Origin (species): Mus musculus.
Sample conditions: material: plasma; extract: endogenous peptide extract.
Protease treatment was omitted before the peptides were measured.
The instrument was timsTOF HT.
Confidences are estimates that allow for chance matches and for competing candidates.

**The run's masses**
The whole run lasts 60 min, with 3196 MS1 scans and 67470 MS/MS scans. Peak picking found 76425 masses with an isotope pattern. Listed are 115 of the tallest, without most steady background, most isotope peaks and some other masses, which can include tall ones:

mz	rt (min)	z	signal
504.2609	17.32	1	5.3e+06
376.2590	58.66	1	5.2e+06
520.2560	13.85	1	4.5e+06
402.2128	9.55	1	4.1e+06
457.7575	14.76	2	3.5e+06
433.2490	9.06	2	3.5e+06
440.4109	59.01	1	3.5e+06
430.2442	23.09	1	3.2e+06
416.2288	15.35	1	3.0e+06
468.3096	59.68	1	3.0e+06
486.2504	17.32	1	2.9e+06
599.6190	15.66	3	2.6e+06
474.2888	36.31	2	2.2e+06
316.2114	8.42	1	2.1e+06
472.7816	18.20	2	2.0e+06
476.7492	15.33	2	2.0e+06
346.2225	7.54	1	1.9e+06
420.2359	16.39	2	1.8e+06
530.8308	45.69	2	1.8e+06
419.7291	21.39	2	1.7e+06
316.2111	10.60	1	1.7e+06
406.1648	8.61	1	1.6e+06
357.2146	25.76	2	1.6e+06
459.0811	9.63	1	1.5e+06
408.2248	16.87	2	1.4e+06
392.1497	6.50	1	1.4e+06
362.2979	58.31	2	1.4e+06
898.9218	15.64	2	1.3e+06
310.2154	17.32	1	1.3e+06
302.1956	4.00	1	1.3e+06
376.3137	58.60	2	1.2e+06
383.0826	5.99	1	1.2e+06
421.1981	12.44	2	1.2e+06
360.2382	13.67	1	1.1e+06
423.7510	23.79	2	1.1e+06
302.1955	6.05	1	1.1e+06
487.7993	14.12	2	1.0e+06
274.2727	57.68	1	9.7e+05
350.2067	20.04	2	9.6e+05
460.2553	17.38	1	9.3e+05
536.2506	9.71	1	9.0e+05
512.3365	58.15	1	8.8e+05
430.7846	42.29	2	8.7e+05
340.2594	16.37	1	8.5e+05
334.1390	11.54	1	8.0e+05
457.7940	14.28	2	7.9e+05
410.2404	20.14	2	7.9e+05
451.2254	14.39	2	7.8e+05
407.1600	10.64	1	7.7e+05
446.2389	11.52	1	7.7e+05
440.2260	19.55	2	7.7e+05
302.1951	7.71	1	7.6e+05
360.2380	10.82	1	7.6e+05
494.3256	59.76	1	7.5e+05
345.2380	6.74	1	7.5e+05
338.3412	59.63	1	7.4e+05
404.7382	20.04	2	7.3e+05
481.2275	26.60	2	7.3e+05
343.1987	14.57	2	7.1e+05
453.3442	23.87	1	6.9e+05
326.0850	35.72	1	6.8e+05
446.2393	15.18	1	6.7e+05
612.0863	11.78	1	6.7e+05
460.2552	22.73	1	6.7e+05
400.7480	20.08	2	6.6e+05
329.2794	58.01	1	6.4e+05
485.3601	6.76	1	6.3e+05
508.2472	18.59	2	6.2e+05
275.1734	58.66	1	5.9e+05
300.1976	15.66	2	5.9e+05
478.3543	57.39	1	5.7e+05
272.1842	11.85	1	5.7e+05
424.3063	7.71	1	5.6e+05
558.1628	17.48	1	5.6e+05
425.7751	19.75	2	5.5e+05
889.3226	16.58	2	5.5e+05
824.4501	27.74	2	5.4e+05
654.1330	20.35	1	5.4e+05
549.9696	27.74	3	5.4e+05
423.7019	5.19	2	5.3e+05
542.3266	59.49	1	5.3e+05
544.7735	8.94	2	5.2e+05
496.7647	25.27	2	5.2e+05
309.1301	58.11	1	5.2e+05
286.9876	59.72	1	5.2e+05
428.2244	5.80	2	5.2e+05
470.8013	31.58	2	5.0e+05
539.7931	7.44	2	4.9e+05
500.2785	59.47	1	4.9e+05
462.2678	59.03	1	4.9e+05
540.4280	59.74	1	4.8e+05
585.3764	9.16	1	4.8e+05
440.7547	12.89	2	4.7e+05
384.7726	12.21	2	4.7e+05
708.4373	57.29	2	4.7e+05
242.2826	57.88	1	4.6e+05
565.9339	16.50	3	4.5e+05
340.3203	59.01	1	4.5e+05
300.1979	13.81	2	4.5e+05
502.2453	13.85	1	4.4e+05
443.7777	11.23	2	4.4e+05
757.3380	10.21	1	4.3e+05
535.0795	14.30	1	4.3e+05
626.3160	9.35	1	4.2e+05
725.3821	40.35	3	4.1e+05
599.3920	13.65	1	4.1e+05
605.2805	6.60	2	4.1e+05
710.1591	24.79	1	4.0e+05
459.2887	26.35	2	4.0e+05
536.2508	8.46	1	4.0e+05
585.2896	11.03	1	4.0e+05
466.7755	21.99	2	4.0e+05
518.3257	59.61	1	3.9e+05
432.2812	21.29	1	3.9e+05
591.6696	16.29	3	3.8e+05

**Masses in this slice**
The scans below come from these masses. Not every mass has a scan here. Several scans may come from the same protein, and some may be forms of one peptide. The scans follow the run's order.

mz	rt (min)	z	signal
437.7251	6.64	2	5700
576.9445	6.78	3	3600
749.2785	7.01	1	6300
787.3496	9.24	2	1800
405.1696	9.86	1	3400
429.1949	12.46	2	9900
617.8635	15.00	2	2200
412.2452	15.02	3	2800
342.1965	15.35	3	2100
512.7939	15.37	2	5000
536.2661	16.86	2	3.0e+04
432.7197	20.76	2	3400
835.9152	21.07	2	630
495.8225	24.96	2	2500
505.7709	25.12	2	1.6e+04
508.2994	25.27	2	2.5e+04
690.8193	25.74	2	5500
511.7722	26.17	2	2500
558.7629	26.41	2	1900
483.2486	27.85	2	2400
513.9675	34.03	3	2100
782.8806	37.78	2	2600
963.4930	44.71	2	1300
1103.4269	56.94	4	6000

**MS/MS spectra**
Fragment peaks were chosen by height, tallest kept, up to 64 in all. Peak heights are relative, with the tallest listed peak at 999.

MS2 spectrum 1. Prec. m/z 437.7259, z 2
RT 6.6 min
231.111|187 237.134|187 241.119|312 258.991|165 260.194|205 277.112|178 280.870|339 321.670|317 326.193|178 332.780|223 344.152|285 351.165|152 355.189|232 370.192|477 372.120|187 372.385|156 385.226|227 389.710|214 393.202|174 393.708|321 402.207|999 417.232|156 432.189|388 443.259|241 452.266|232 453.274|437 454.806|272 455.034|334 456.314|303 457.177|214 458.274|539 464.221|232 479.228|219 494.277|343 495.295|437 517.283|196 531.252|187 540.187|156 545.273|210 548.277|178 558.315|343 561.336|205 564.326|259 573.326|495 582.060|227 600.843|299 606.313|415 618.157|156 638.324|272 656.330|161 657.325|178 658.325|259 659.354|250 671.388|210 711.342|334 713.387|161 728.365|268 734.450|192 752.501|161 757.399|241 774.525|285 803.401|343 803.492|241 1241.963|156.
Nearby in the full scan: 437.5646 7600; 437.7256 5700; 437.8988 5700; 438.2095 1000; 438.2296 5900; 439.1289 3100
Interpretation: AGSKVHEF [99%]
Ion assignments:
402.207: y7^2+
432.189: y3
803.401: y7
321.670: y5-NH3^2+
728.365: y6-H2O
659.354: y5
443.259: b5
355.189: b7^2+
531.252: y4
393.202: y7-H2O^2+

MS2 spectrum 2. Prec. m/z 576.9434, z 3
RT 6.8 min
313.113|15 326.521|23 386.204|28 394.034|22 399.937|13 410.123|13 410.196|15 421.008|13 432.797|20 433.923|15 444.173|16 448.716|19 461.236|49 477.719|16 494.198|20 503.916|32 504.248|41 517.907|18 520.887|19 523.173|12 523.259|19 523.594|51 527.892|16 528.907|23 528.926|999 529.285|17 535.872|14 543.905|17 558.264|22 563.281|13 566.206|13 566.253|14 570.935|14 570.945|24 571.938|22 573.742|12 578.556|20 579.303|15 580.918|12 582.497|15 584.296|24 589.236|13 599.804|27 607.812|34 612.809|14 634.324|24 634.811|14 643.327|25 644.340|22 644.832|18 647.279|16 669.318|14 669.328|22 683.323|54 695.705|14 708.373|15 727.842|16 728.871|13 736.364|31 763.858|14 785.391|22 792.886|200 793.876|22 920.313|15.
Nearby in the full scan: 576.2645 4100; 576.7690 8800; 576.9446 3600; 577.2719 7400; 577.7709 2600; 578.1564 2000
Interpretation: no confident match

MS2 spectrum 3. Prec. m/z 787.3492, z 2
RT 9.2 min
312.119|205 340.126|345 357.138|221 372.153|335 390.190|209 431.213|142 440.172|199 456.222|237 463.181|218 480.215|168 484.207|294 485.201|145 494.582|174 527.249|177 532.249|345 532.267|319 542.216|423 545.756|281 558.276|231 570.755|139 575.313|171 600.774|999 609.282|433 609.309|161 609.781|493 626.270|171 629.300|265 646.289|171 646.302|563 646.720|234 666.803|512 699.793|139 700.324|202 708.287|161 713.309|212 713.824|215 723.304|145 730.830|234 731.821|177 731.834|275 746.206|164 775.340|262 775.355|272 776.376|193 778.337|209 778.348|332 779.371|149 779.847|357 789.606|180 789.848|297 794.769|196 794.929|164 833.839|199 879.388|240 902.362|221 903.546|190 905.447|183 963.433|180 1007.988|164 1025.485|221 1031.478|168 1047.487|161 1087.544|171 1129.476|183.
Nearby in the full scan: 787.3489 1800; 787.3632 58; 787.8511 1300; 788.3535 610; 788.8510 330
Interpretation: [Acetyl]-AQDQGEKENPMRE [99%]
Ion assignments:
600.774: y10-NH3^2+
646.302: y5
666.803: y11^2+
609.781: y10^2+ isotope
609.282: y10^2+
542.216: b5
532.249: y4
372.153: QDQ internal
778.348: precursor-H2O^2+
775.340: y6
730.830: y12^2+
357.138: b3
713.824: b12^2+
485.201: b4

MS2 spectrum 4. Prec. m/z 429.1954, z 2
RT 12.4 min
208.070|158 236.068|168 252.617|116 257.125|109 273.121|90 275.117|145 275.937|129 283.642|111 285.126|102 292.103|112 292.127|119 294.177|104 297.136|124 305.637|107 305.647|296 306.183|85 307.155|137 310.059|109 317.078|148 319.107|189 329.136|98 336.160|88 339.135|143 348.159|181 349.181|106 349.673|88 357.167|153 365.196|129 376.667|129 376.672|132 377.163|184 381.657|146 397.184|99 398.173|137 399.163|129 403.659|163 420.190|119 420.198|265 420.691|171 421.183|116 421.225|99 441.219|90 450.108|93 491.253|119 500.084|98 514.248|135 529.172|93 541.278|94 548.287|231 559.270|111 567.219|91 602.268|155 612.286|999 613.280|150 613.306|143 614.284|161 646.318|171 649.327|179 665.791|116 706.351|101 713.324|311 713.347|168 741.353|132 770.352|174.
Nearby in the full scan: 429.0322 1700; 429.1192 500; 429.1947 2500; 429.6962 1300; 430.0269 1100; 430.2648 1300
Interpretation: SGTGNM[Oxidation]KF [98%]
Ion assignments:
612.286: y5
713.324: y6
548.287: y5-CH4SO
319.107: GNM[Oxidation] internal
377.163: y7-NH3^2+
348.159: y6-H2O^2+
649.327: y6-CH4SO
770.352: y7
357.167: y6^2+
376.672: y7-H2O^2+
399.163: b5-H2O
420.190: precursor-H2O^2+
294.177: y2
706.351: y7-CH4SO
273.121: TGN internal
441.219: y3

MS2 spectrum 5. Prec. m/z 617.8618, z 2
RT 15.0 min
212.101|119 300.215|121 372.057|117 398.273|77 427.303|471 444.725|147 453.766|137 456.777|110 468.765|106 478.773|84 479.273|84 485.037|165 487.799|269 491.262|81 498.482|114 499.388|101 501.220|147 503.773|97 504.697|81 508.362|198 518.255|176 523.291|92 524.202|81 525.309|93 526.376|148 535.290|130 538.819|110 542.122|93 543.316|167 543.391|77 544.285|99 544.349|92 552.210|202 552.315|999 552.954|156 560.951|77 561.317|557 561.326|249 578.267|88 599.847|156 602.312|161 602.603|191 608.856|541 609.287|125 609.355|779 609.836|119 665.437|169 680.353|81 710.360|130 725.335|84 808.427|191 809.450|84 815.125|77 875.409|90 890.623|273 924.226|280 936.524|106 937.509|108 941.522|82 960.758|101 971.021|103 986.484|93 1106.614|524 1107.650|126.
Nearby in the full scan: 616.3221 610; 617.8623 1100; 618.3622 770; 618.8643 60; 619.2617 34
Interpretation: KGLKVREYEL [99%]
Ion assignments:
552.315: b9^2+
609.355: precursor-NH3^2+
608.856: precursor-H2O^2+
427.303: b4
487.799: b8^2+
508.362: b5-H2O
808.427: y6
543.316: b9-H2O^2+
526.376: b5
468.765: y7^2+
936.524: y7
525.309: y8^2+

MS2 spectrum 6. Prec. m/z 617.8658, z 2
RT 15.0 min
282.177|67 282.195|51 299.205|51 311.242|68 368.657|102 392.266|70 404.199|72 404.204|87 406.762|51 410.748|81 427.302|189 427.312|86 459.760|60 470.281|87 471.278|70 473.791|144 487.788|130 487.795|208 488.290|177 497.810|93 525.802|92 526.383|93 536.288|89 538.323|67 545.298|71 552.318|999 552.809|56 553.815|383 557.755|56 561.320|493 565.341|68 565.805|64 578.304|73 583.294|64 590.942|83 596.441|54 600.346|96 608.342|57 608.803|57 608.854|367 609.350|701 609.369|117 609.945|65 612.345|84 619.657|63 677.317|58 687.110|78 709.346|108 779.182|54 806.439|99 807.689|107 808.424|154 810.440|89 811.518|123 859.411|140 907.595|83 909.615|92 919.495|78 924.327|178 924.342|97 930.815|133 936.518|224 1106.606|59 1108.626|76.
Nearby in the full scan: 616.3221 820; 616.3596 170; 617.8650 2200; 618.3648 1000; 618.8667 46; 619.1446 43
Same precursor as scan 5 and at about the same time. Shared peaks include that scan's b4, b8^2+, b9^2+, y6 and y7.
Interpretation: KGLKVREYEL [99%]
Ion assignments:
552.318: b9^2+
609.350: precursor-NH3^2+
553.815: y9^2+
608.854: precursor-H2O^2+
936.518: y7
487.795: b8^2+
427.302: b4
808.424: y6
811.518: b7
709.346: y5
919.495: y7-NH3
545.298: y9-NH3^2+
282.177: b3-NH3
459.760: y7-H2O^2+
1106.606: y9
299.205: b3

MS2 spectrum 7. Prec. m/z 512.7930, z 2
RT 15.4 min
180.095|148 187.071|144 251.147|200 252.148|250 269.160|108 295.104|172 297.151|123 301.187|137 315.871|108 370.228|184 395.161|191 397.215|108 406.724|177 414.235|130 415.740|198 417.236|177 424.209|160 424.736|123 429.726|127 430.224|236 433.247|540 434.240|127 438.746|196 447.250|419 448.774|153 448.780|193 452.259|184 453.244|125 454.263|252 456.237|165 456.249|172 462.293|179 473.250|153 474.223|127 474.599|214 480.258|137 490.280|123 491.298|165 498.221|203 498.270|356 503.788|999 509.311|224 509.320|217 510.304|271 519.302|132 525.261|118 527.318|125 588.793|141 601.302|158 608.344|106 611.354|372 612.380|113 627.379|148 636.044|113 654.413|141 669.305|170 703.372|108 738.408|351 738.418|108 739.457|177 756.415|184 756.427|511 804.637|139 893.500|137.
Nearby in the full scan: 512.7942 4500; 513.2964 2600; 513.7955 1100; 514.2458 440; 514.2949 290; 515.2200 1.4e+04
Interpretation: EGVKLTQHL [99%]
Ion assignments:
503.788: precursor-H2O^2+
756.427: b7
447.250: b8^2+
611.354: y5
498.270: y4
509.311: b5-H2O
370.228: y6^2+
739.457: y6
187.071: b2
480.258: y4-H2O
893.500: b8
414.235: b4
527.318: b5
269.160: y2
397.215: y3
738.418: b7-H2O

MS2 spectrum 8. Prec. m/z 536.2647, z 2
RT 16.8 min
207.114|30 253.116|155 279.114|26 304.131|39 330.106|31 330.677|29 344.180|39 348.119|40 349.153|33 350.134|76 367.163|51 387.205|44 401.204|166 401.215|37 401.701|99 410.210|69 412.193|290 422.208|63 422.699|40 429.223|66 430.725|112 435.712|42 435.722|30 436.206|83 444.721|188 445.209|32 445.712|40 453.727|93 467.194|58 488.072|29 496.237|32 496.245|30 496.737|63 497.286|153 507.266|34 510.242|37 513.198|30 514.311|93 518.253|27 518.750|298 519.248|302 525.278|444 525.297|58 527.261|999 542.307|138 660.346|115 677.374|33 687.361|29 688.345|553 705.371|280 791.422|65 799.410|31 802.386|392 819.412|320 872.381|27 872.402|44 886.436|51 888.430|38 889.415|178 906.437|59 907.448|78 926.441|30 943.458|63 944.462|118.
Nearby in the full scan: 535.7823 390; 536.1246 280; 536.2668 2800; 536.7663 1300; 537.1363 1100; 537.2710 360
Interpretation: QGSRIYNSF [99%]
Ion assignments:
527.261: precursor-H2O^2+
688.345: b6-NH3
525.278: b5-NH3
802.386: b7-NH3
819.412: b7
412.193: b4-NH3
705.371: b6
444.721: b8-H2O^2+
889.415: b8-NH3
401.204: b7-H2O^2+
253.116: y2
542.307: b5
401.701: b7-NH3^2+
453.727: b8^2+
514.311: a5
350.134: y3-NH3
410.210: b7^2+
429.223: b4
791.422: a7
943.458: y8
906.437: b8
367.163: y3
886.436: y7
344.180: b6-H2O^2+
888.430: b8-H2O
349.153: y3-H2O
677.374: a6
445.209: b8-NH3^2+
799.410: y6
513.198: y4-NH3
926.441: y8-NH3
687.361: b6-H2O

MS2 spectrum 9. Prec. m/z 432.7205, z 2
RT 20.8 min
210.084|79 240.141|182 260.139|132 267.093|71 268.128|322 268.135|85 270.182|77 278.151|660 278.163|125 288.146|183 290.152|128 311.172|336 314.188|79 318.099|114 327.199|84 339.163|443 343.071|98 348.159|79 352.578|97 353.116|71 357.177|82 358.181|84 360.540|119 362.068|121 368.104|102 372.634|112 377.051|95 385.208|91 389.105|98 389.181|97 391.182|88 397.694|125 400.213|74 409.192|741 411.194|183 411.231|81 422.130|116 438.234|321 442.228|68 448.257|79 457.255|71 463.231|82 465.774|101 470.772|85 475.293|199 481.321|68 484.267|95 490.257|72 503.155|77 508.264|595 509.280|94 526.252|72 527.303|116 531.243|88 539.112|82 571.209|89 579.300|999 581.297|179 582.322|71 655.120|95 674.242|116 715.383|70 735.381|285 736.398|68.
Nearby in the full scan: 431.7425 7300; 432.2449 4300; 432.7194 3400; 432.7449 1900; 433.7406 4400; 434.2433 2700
Interpretation: EGVAVMKM [99%]
Ion assignments:
579.300: y5
409.192: y3
278.151: y2
508.264: y4
339.163: b4-H2O
268.128: b3-H2O
438.234: b5-H2O
735.381: y7
290.152: y5^2+
391.182: y3-H2O
327.199: GVAV internal
357.177: b4
270.182: VAV internal
715.383: b7

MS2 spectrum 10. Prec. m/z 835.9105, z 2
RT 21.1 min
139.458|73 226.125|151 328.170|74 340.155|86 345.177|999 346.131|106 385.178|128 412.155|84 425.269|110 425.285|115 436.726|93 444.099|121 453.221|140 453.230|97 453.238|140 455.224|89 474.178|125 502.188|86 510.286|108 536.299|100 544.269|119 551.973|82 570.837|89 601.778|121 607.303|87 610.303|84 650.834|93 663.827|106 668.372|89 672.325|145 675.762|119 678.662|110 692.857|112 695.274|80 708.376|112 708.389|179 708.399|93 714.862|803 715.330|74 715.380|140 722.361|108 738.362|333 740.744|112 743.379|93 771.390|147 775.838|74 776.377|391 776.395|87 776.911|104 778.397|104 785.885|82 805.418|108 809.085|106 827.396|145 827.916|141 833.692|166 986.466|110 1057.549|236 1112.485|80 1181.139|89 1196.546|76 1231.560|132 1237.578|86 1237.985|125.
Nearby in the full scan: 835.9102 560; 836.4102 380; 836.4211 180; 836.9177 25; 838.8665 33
Interpretation: [Acetyl]-AEPLLTEHQHQPQT [99%]
Ion assignments:
345.177: y3
714.862: y12^2+
776.377: b13^2+
738.362: y6
827.396: precursor-NH3^2+
453.238: b4
986.466: y8-H2O
663.827: b11^2+
778.397: b7-H2O
455.224: y4-H2O
340.155: b3
610.303: y5

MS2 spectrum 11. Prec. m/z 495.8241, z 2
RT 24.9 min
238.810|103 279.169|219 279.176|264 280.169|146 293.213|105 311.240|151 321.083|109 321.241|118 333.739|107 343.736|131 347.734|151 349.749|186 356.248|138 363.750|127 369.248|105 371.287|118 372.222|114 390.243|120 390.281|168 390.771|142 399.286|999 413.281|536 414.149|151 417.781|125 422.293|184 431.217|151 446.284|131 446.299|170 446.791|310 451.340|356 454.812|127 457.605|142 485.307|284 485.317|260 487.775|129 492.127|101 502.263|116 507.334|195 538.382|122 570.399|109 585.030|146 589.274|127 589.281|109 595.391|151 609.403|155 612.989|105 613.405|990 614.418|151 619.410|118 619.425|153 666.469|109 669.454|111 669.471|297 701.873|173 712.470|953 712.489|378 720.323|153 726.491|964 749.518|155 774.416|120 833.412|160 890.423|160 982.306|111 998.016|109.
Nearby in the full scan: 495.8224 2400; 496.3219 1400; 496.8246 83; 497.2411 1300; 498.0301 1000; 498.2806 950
Interpretation: VGSKLKVIF [99%]
Ion assignments:
613.405: b6
712.470: b7
413.281: b8^2+
485.307: b5
279.169: y2
619.425: y5
347.734: b7-H2O^2+
595.391: b6-H2O
446.284: y8^2+
417.781: y7^2+
372.222: b4

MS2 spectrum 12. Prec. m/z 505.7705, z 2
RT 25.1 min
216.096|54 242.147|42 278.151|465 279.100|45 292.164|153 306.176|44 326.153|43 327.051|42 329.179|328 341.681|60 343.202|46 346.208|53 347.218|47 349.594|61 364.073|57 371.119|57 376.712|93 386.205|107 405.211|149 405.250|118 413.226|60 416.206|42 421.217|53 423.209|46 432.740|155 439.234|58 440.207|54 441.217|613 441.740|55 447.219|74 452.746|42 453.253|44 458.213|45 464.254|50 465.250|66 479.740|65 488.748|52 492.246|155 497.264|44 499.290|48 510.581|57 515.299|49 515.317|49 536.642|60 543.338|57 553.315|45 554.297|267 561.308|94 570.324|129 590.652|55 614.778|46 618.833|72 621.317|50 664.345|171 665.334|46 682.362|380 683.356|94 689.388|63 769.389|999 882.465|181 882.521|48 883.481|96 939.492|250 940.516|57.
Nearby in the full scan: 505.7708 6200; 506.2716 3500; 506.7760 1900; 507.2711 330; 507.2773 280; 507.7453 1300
Interpretation: AGLSQIYKM [99%]
Ion assignments:
769.389: y6
441.217: y3
278.151: y2
682.362: y5
329.179: b4
554.297: y4
939.492: y8
882.465: y7
432.740: y7-H2O^2+
492.246: SQIY internal
292.164: YK internal
405.211: QIY internal
570.324: b6
405.250: IYK internal
341.681: y5^2+
439.234: b5-H2O
441.740: y7^2+
216.096: SQ internal
440.207: b5-NH3
665.334: y5-NH3
497.264: precursor-NH3^2+
242.147: b3

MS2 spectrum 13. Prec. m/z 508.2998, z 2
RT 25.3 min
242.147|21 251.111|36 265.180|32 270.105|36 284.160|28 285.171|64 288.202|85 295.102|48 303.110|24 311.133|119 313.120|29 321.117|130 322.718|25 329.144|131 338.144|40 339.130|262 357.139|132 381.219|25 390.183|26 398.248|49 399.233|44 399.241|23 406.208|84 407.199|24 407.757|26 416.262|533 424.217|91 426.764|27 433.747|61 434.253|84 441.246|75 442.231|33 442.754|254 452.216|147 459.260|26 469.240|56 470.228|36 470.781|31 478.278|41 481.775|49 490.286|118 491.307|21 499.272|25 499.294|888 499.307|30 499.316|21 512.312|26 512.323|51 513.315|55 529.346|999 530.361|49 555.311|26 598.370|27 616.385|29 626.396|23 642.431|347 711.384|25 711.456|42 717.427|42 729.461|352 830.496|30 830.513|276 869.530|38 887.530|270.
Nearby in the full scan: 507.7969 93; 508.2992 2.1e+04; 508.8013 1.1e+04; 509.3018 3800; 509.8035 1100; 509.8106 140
Interpretation: QGTSLIQRL [99%]
Ion assignments:
529.346: y4
499.294: precursor-H2O^2+
416.262: y3
729.461: y6
642.431: y5
830.513: y7
887.530: y8
442.754: b8^2+
357.139: b4-NH3
288.202: y2
433.747: b8-H2O^2+
469.240: b5-H2O
512.323: y4-NH3
399.233: y3-NH3
711.456: y6-H2O
869.530: y8-H2O
270.105: b3-NH3
470.228: b5-NH3
265.180: y4^2+

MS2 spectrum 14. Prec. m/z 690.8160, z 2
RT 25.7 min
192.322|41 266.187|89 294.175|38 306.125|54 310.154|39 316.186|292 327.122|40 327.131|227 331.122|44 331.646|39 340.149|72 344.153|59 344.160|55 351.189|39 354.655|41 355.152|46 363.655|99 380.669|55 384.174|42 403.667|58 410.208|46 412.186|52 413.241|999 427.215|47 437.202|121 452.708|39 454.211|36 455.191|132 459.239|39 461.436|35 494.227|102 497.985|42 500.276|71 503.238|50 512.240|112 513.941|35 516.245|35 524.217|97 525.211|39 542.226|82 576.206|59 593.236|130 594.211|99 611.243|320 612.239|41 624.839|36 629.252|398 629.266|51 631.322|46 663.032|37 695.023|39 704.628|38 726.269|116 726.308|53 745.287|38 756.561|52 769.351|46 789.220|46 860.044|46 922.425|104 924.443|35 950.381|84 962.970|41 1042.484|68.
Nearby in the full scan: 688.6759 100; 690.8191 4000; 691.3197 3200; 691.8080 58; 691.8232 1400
Interpretation: [Gln->pyro-Glu]-QLDPGGDQSSPPVT [90%]
Ion assignments:
413.241: y4
316.186: y3
327.131: DPGG internal
455.191: PGGDQ internal
437.202: b4
494.227: b5
950.381: b10-H2O
340.149: b3
500.276: y5

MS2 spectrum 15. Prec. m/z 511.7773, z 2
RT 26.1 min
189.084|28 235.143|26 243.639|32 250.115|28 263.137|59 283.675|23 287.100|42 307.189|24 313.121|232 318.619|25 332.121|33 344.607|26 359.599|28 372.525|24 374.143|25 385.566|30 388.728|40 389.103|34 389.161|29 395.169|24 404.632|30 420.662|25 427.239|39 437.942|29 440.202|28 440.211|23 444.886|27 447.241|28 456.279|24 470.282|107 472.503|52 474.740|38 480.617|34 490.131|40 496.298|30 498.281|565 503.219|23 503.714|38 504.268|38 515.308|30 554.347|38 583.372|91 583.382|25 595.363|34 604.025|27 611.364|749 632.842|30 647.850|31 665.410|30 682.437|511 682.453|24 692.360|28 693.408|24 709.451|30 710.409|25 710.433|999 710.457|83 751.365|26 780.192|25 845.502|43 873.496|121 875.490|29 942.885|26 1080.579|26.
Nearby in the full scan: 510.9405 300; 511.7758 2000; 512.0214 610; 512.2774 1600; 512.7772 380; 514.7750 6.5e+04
Interpretation: RGVNAIVYM [99%]
Ion assignments:
710.433: b7
611.364: b6
498.281: b5
682.437: a7
313.121: y2
873.496: b8
470.282: a5
583.372: a6
263.137: VY internal
845.502: a8
427.239: b4
235.143: VY-CO internal
693.408: b7-NH3

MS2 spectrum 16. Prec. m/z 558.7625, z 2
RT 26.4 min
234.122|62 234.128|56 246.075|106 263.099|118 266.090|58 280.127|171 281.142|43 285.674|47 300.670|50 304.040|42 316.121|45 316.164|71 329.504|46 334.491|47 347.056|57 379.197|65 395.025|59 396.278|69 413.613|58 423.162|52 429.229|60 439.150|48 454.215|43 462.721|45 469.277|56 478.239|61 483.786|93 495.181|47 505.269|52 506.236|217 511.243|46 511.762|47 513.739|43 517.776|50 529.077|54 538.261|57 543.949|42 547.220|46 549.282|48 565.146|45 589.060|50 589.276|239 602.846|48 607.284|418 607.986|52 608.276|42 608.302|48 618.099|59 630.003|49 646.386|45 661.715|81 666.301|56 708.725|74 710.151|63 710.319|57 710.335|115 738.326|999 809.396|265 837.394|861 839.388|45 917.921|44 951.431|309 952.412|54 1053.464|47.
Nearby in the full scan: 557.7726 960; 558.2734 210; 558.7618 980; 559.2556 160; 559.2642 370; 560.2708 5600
Interpretation: RGYETMVNF [99%]
Ion assignments:
738.326: b6
837.394: b7
607.284: b5
951.431: b8
809.396: a7
589.276: b5-H2O
506.236: b4
280.127: y2
710.335: a6
379.197: y3
478.239: a4

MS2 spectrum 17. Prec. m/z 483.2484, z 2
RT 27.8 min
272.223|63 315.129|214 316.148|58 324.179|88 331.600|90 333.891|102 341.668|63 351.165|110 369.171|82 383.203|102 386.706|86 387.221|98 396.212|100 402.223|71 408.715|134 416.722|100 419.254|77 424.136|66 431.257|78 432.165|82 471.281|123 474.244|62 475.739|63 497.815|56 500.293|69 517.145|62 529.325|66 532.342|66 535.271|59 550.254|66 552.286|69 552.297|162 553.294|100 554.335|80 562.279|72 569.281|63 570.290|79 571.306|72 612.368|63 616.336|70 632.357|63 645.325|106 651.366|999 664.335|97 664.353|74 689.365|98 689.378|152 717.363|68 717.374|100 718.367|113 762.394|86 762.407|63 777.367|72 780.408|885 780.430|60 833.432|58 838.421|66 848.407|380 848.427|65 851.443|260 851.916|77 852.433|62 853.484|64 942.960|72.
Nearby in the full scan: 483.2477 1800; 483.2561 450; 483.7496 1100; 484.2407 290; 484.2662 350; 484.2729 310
Interpretation: GGAEVRFMV [99%]
Ion assignments:
651.366: y5
780.408: y6
848.407: b8
851.443: y7
315.129: b4
552.297: y4
762.394: y6-H2O
570.290: b6
552.286: b6-H2O
717.363: b7
474.244: precursor-H2O^2+
535.271: y4-NH3
833.432: y7-H2O

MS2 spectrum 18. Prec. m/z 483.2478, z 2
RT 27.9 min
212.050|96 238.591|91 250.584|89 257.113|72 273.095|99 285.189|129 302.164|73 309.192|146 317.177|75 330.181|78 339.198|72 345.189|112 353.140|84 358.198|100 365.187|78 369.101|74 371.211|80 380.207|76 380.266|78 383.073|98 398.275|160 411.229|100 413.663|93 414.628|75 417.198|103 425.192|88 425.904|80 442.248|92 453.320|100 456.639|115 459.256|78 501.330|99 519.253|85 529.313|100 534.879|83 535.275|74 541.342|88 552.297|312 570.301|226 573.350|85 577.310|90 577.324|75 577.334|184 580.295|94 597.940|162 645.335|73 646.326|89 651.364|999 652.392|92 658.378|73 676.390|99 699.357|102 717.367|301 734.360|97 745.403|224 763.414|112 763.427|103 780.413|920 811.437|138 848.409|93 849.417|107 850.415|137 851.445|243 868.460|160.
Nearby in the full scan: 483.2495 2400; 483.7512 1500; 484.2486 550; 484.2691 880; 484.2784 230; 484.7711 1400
The same precursor as scan 17 and at about the same time. Shared peaks include that scan's b6, b7, b8, y4, y5, y6 and y7.
Interpretation: GGAEVRFMV [99%]
Ion assignments:
651.364: y5
780.413: y6
552.297: y4
717.367: b7
851.445: y7
570.301: b6
699.357: b7-H2O
848.409: b8
535.275: y4-NH3

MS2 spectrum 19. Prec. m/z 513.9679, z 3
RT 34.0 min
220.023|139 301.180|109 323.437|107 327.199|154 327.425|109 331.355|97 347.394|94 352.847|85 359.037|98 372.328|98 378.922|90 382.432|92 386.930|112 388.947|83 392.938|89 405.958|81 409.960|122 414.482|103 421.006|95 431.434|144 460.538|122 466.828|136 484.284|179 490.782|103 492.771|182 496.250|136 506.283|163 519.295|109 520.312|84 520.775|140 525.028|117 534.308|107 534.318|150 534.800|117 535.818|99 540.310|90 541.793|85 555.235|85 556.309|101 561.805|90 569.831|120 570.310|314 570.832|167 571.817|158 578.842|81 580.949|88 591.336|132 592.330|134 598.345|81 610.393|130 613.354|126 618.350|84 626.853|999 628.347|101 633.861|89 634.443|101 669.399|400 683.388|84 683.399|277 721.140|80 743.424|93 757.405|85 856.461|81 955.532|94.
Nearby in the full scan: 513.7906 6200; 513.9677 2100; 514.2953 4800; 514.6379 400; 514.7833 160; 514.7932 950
Interpretation: DRKEVLGGVIAGGLVG [90%]
Ion assignments:
626.853: b13^2+
683.399: b14^2+
534.318: b10^2+
569.831: b11^2+
628.347: b5
618.350: b13-NH3^2+
598.345: b12^2+

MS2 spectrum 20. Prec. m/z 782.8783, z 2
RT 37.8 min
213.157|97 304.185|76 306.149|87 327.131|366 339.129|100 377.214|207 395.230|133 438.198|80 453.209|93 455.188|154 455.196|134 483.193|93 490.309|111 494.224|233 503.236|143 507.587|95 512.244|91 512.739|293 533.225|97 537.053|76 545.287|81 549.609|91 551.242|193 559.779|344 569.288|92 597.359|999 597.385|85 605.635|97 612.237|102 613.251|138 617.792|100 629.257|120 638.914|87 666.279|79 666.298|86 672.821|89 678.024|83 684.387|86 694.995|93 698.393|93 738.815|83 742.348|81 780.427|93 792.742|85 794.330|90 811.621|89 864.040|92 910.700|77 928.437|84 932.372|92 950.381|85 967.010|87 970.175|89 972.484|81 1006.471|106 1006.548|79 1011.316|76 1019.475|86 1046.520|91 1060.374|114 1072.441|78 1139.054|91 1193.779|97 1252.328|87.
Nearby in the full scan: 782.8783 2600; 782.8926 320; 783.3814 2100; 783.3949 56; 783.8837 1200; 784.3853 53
Compared with scan 14, the neutral mass is about 184.12 Da heavier. The peaks in common include that scan's b5. Moved by the same mass: scan 14's y4 to 597.359 (y6 here), y5 to 684.387 (y7 here).
Interpretation: [Gln->pyro-Glu]-QLDPGGDQSSPPVTLA [90%]
Ion assignments:
597.359: y6
327.131: DPGG internal
494.224: b5
551.242: b6
455.188: PGGDQ internal
395.230: PPVT internal
794.330: b8
684.387: y7
950.381: b10-H2O
666.279: b7
304.185: y3

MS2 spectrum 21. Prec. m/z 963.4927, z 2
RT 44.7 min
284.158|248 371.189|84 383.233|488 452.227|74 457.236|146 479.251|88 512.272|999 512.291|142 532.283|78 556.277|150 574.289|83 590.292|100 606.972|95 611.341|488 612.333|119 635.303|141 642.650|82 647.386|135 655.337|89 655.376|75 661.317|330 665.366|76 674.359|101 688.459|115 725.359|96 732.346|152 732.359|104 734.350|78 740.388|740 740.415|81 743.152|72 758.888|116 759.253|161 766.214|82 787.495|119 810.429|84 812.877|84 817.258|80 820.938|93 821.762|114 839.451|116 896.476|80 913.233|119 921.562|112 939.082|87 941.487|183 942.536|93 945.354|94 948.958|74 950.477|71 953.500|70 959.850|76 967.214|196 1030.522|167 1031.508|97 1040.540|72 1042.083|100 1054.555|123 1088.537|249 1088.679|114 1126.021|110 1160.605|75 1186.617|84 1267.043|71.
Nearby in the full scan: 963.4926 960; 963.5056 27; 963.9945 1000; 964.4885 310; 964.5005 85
Interpretation: [Acetyl]-AAVVEVEVGGGALAERELD [99%]
Ion assignments:
512.272: b5
740.388: b7
383.233: b4
611.341: b6
661.317: y5
284.158: b3
1030.522: y10
732.346: y6
839.451: b8
1186.617: y12
896.476: b9
532.283: y4
953.500: b10

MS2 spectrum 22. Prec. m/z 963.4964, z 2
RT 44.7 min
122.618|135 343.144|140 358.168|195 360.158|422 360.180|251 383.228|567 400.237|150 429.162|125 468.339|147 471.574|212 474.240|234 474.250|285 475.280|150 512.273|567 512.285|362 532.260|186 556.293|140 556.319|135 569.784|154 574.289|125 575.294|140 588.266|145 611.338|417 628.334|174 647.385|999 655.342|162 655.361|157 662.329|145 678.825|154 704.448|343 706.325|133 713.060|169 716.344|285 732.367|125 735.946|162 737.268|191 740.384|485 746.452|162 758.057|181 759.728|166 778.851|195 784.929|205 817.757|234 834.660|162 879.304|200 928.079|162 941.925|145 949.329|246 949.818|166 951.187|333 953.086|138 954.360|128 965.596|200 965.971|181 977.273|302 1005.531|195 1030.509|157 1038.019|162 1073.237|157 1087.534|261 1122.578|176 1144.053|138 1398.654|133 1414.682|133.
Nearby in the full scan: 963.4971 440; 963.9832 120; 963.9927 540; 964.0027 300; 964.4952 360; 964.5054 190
Same precursor as scan 21 and at about the same time. Shared peaks include scan 21's b4, b5, b6, b7 and y10.
Interpretation: [Acetyl]-AAVVEVEVGGGALAERELD [90%]
Ion assignments:
383.228: b4
512.273: b5
740.384: b7
611.338: b6
1087.534: y11
1030.509: y10
732.367: y6

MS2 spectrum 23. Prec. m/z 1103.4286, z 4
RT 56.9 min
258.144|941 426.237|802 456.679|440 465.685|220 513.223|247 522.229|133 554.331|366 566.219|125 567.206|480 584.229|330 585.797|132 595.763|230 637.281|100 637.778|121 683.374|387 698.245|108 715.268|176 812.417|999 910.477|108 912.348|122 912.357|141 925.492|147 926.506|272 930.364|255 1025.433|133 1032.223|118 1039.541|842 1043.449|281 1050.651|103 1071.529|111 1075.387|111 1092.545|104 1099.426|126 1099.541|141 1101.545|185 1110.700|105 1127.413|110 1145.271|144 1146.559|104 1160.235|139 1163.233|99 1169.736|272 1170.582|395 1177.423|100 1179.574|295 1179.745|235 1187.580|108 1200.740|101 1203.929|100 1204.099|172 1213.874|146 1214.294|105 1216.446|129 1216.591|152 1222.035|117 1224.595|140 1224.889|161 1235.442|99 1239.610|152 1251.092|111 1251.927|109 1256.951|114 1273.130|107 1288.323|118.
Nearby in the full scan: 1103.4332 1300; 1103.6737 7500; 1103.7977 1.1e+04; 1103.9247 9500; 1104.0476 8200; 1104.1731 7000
Interpretation: no confident match

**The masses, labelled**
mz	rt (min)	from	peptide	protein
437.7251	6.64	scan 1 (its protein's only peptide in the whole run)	AGSKVHEF	Epha2 (rests on one peptide)
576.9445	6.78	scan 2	unknown	-
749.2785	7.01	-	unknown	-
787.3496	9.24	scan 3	[Acetyl]-AQDQGEKENPMRE	Rpl11
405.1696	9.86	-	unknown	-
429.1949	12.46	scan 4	SGTGNM[Oxidation]KF	Pygl (or a close relative)
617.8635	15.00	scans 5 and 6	KGLKVREYEL	Rpl11
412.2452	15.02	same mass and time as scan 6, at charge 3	KGLKVREYEL	Rpl11
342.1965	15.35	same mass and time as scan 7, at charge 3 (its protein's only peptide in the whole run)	EGVKLTQHL	Sts (rests on one peptide)
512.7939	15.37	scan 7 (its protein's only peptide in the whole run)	EGVKLTQHL	Sts (rests on one peptide)
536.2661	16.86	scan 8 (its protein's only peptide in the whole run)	QGSRIYNSF	Ndufa10 (rests on one peptide)
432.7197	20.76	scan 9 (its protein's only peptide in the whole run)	EGVAVMKM	Iqgap2 (rests on one peptide)
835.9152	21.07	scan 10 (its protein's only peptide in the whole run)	[Acetyl]-AEPLLTEHQHQPQT	Hexim1 (rests on one peptide)
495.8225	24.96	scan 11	VGSKLKVIF	Pygl
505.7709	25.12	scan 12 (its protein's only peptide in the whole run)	AGLSQIYKM	Foxn2 (rests on one peptide)
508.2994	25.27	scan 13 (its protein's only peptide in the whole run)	QGTSLIQRL	Usp34 (rests on one peptide)
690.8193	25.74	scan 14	[Gln->pyro-Glu]-QLDPGGDQSSPPVT	Itga3
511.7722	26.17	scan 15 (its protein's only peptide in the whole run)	RGVNAIVYM	Arl8b (rests on one peptide)
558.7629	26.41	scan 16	RGYETMVNF	Reep3
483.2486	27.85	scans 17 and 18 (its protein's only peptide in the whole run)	GGAEVRFMV	Crp (rests on one peptide)
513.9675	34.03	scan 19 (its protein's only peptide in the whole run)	DRKEVLGGVIAGGLVG	Sdc1 (rests on one peptide)
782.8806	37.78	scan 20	[Gln->pyro-Glu]-QLDPGGDQSSPPVTLA	Itga3
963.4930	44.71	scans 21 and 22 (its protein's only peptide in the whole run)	[Acetyl]-AAVVEVEVGGGALAERELD	Rnf121 (rests on one peptide)
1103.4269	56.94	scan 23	unknown	-

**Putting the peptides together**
- Scans 3, 5 and 6: 2 peptides of Large ribosomal subunit protein uL5 (Rpl11, Q9CXW4). These scans cover residues 2-14 and 85-94 of its 178 residues.
- Scans 4 and 11: 2 peptides of Glycogen phosphorylase, liver form (Pygl, Q9ET01). These scans cover residues 637-645 and 675-682 of its 850 residues. 1 of the peptides could also come from a close relative.
- Scans 14 and 20: 2 peptides of Integrin alpha-3 (Itga3, Q62470). These scans cover residues 878-893 of its 1053 residues.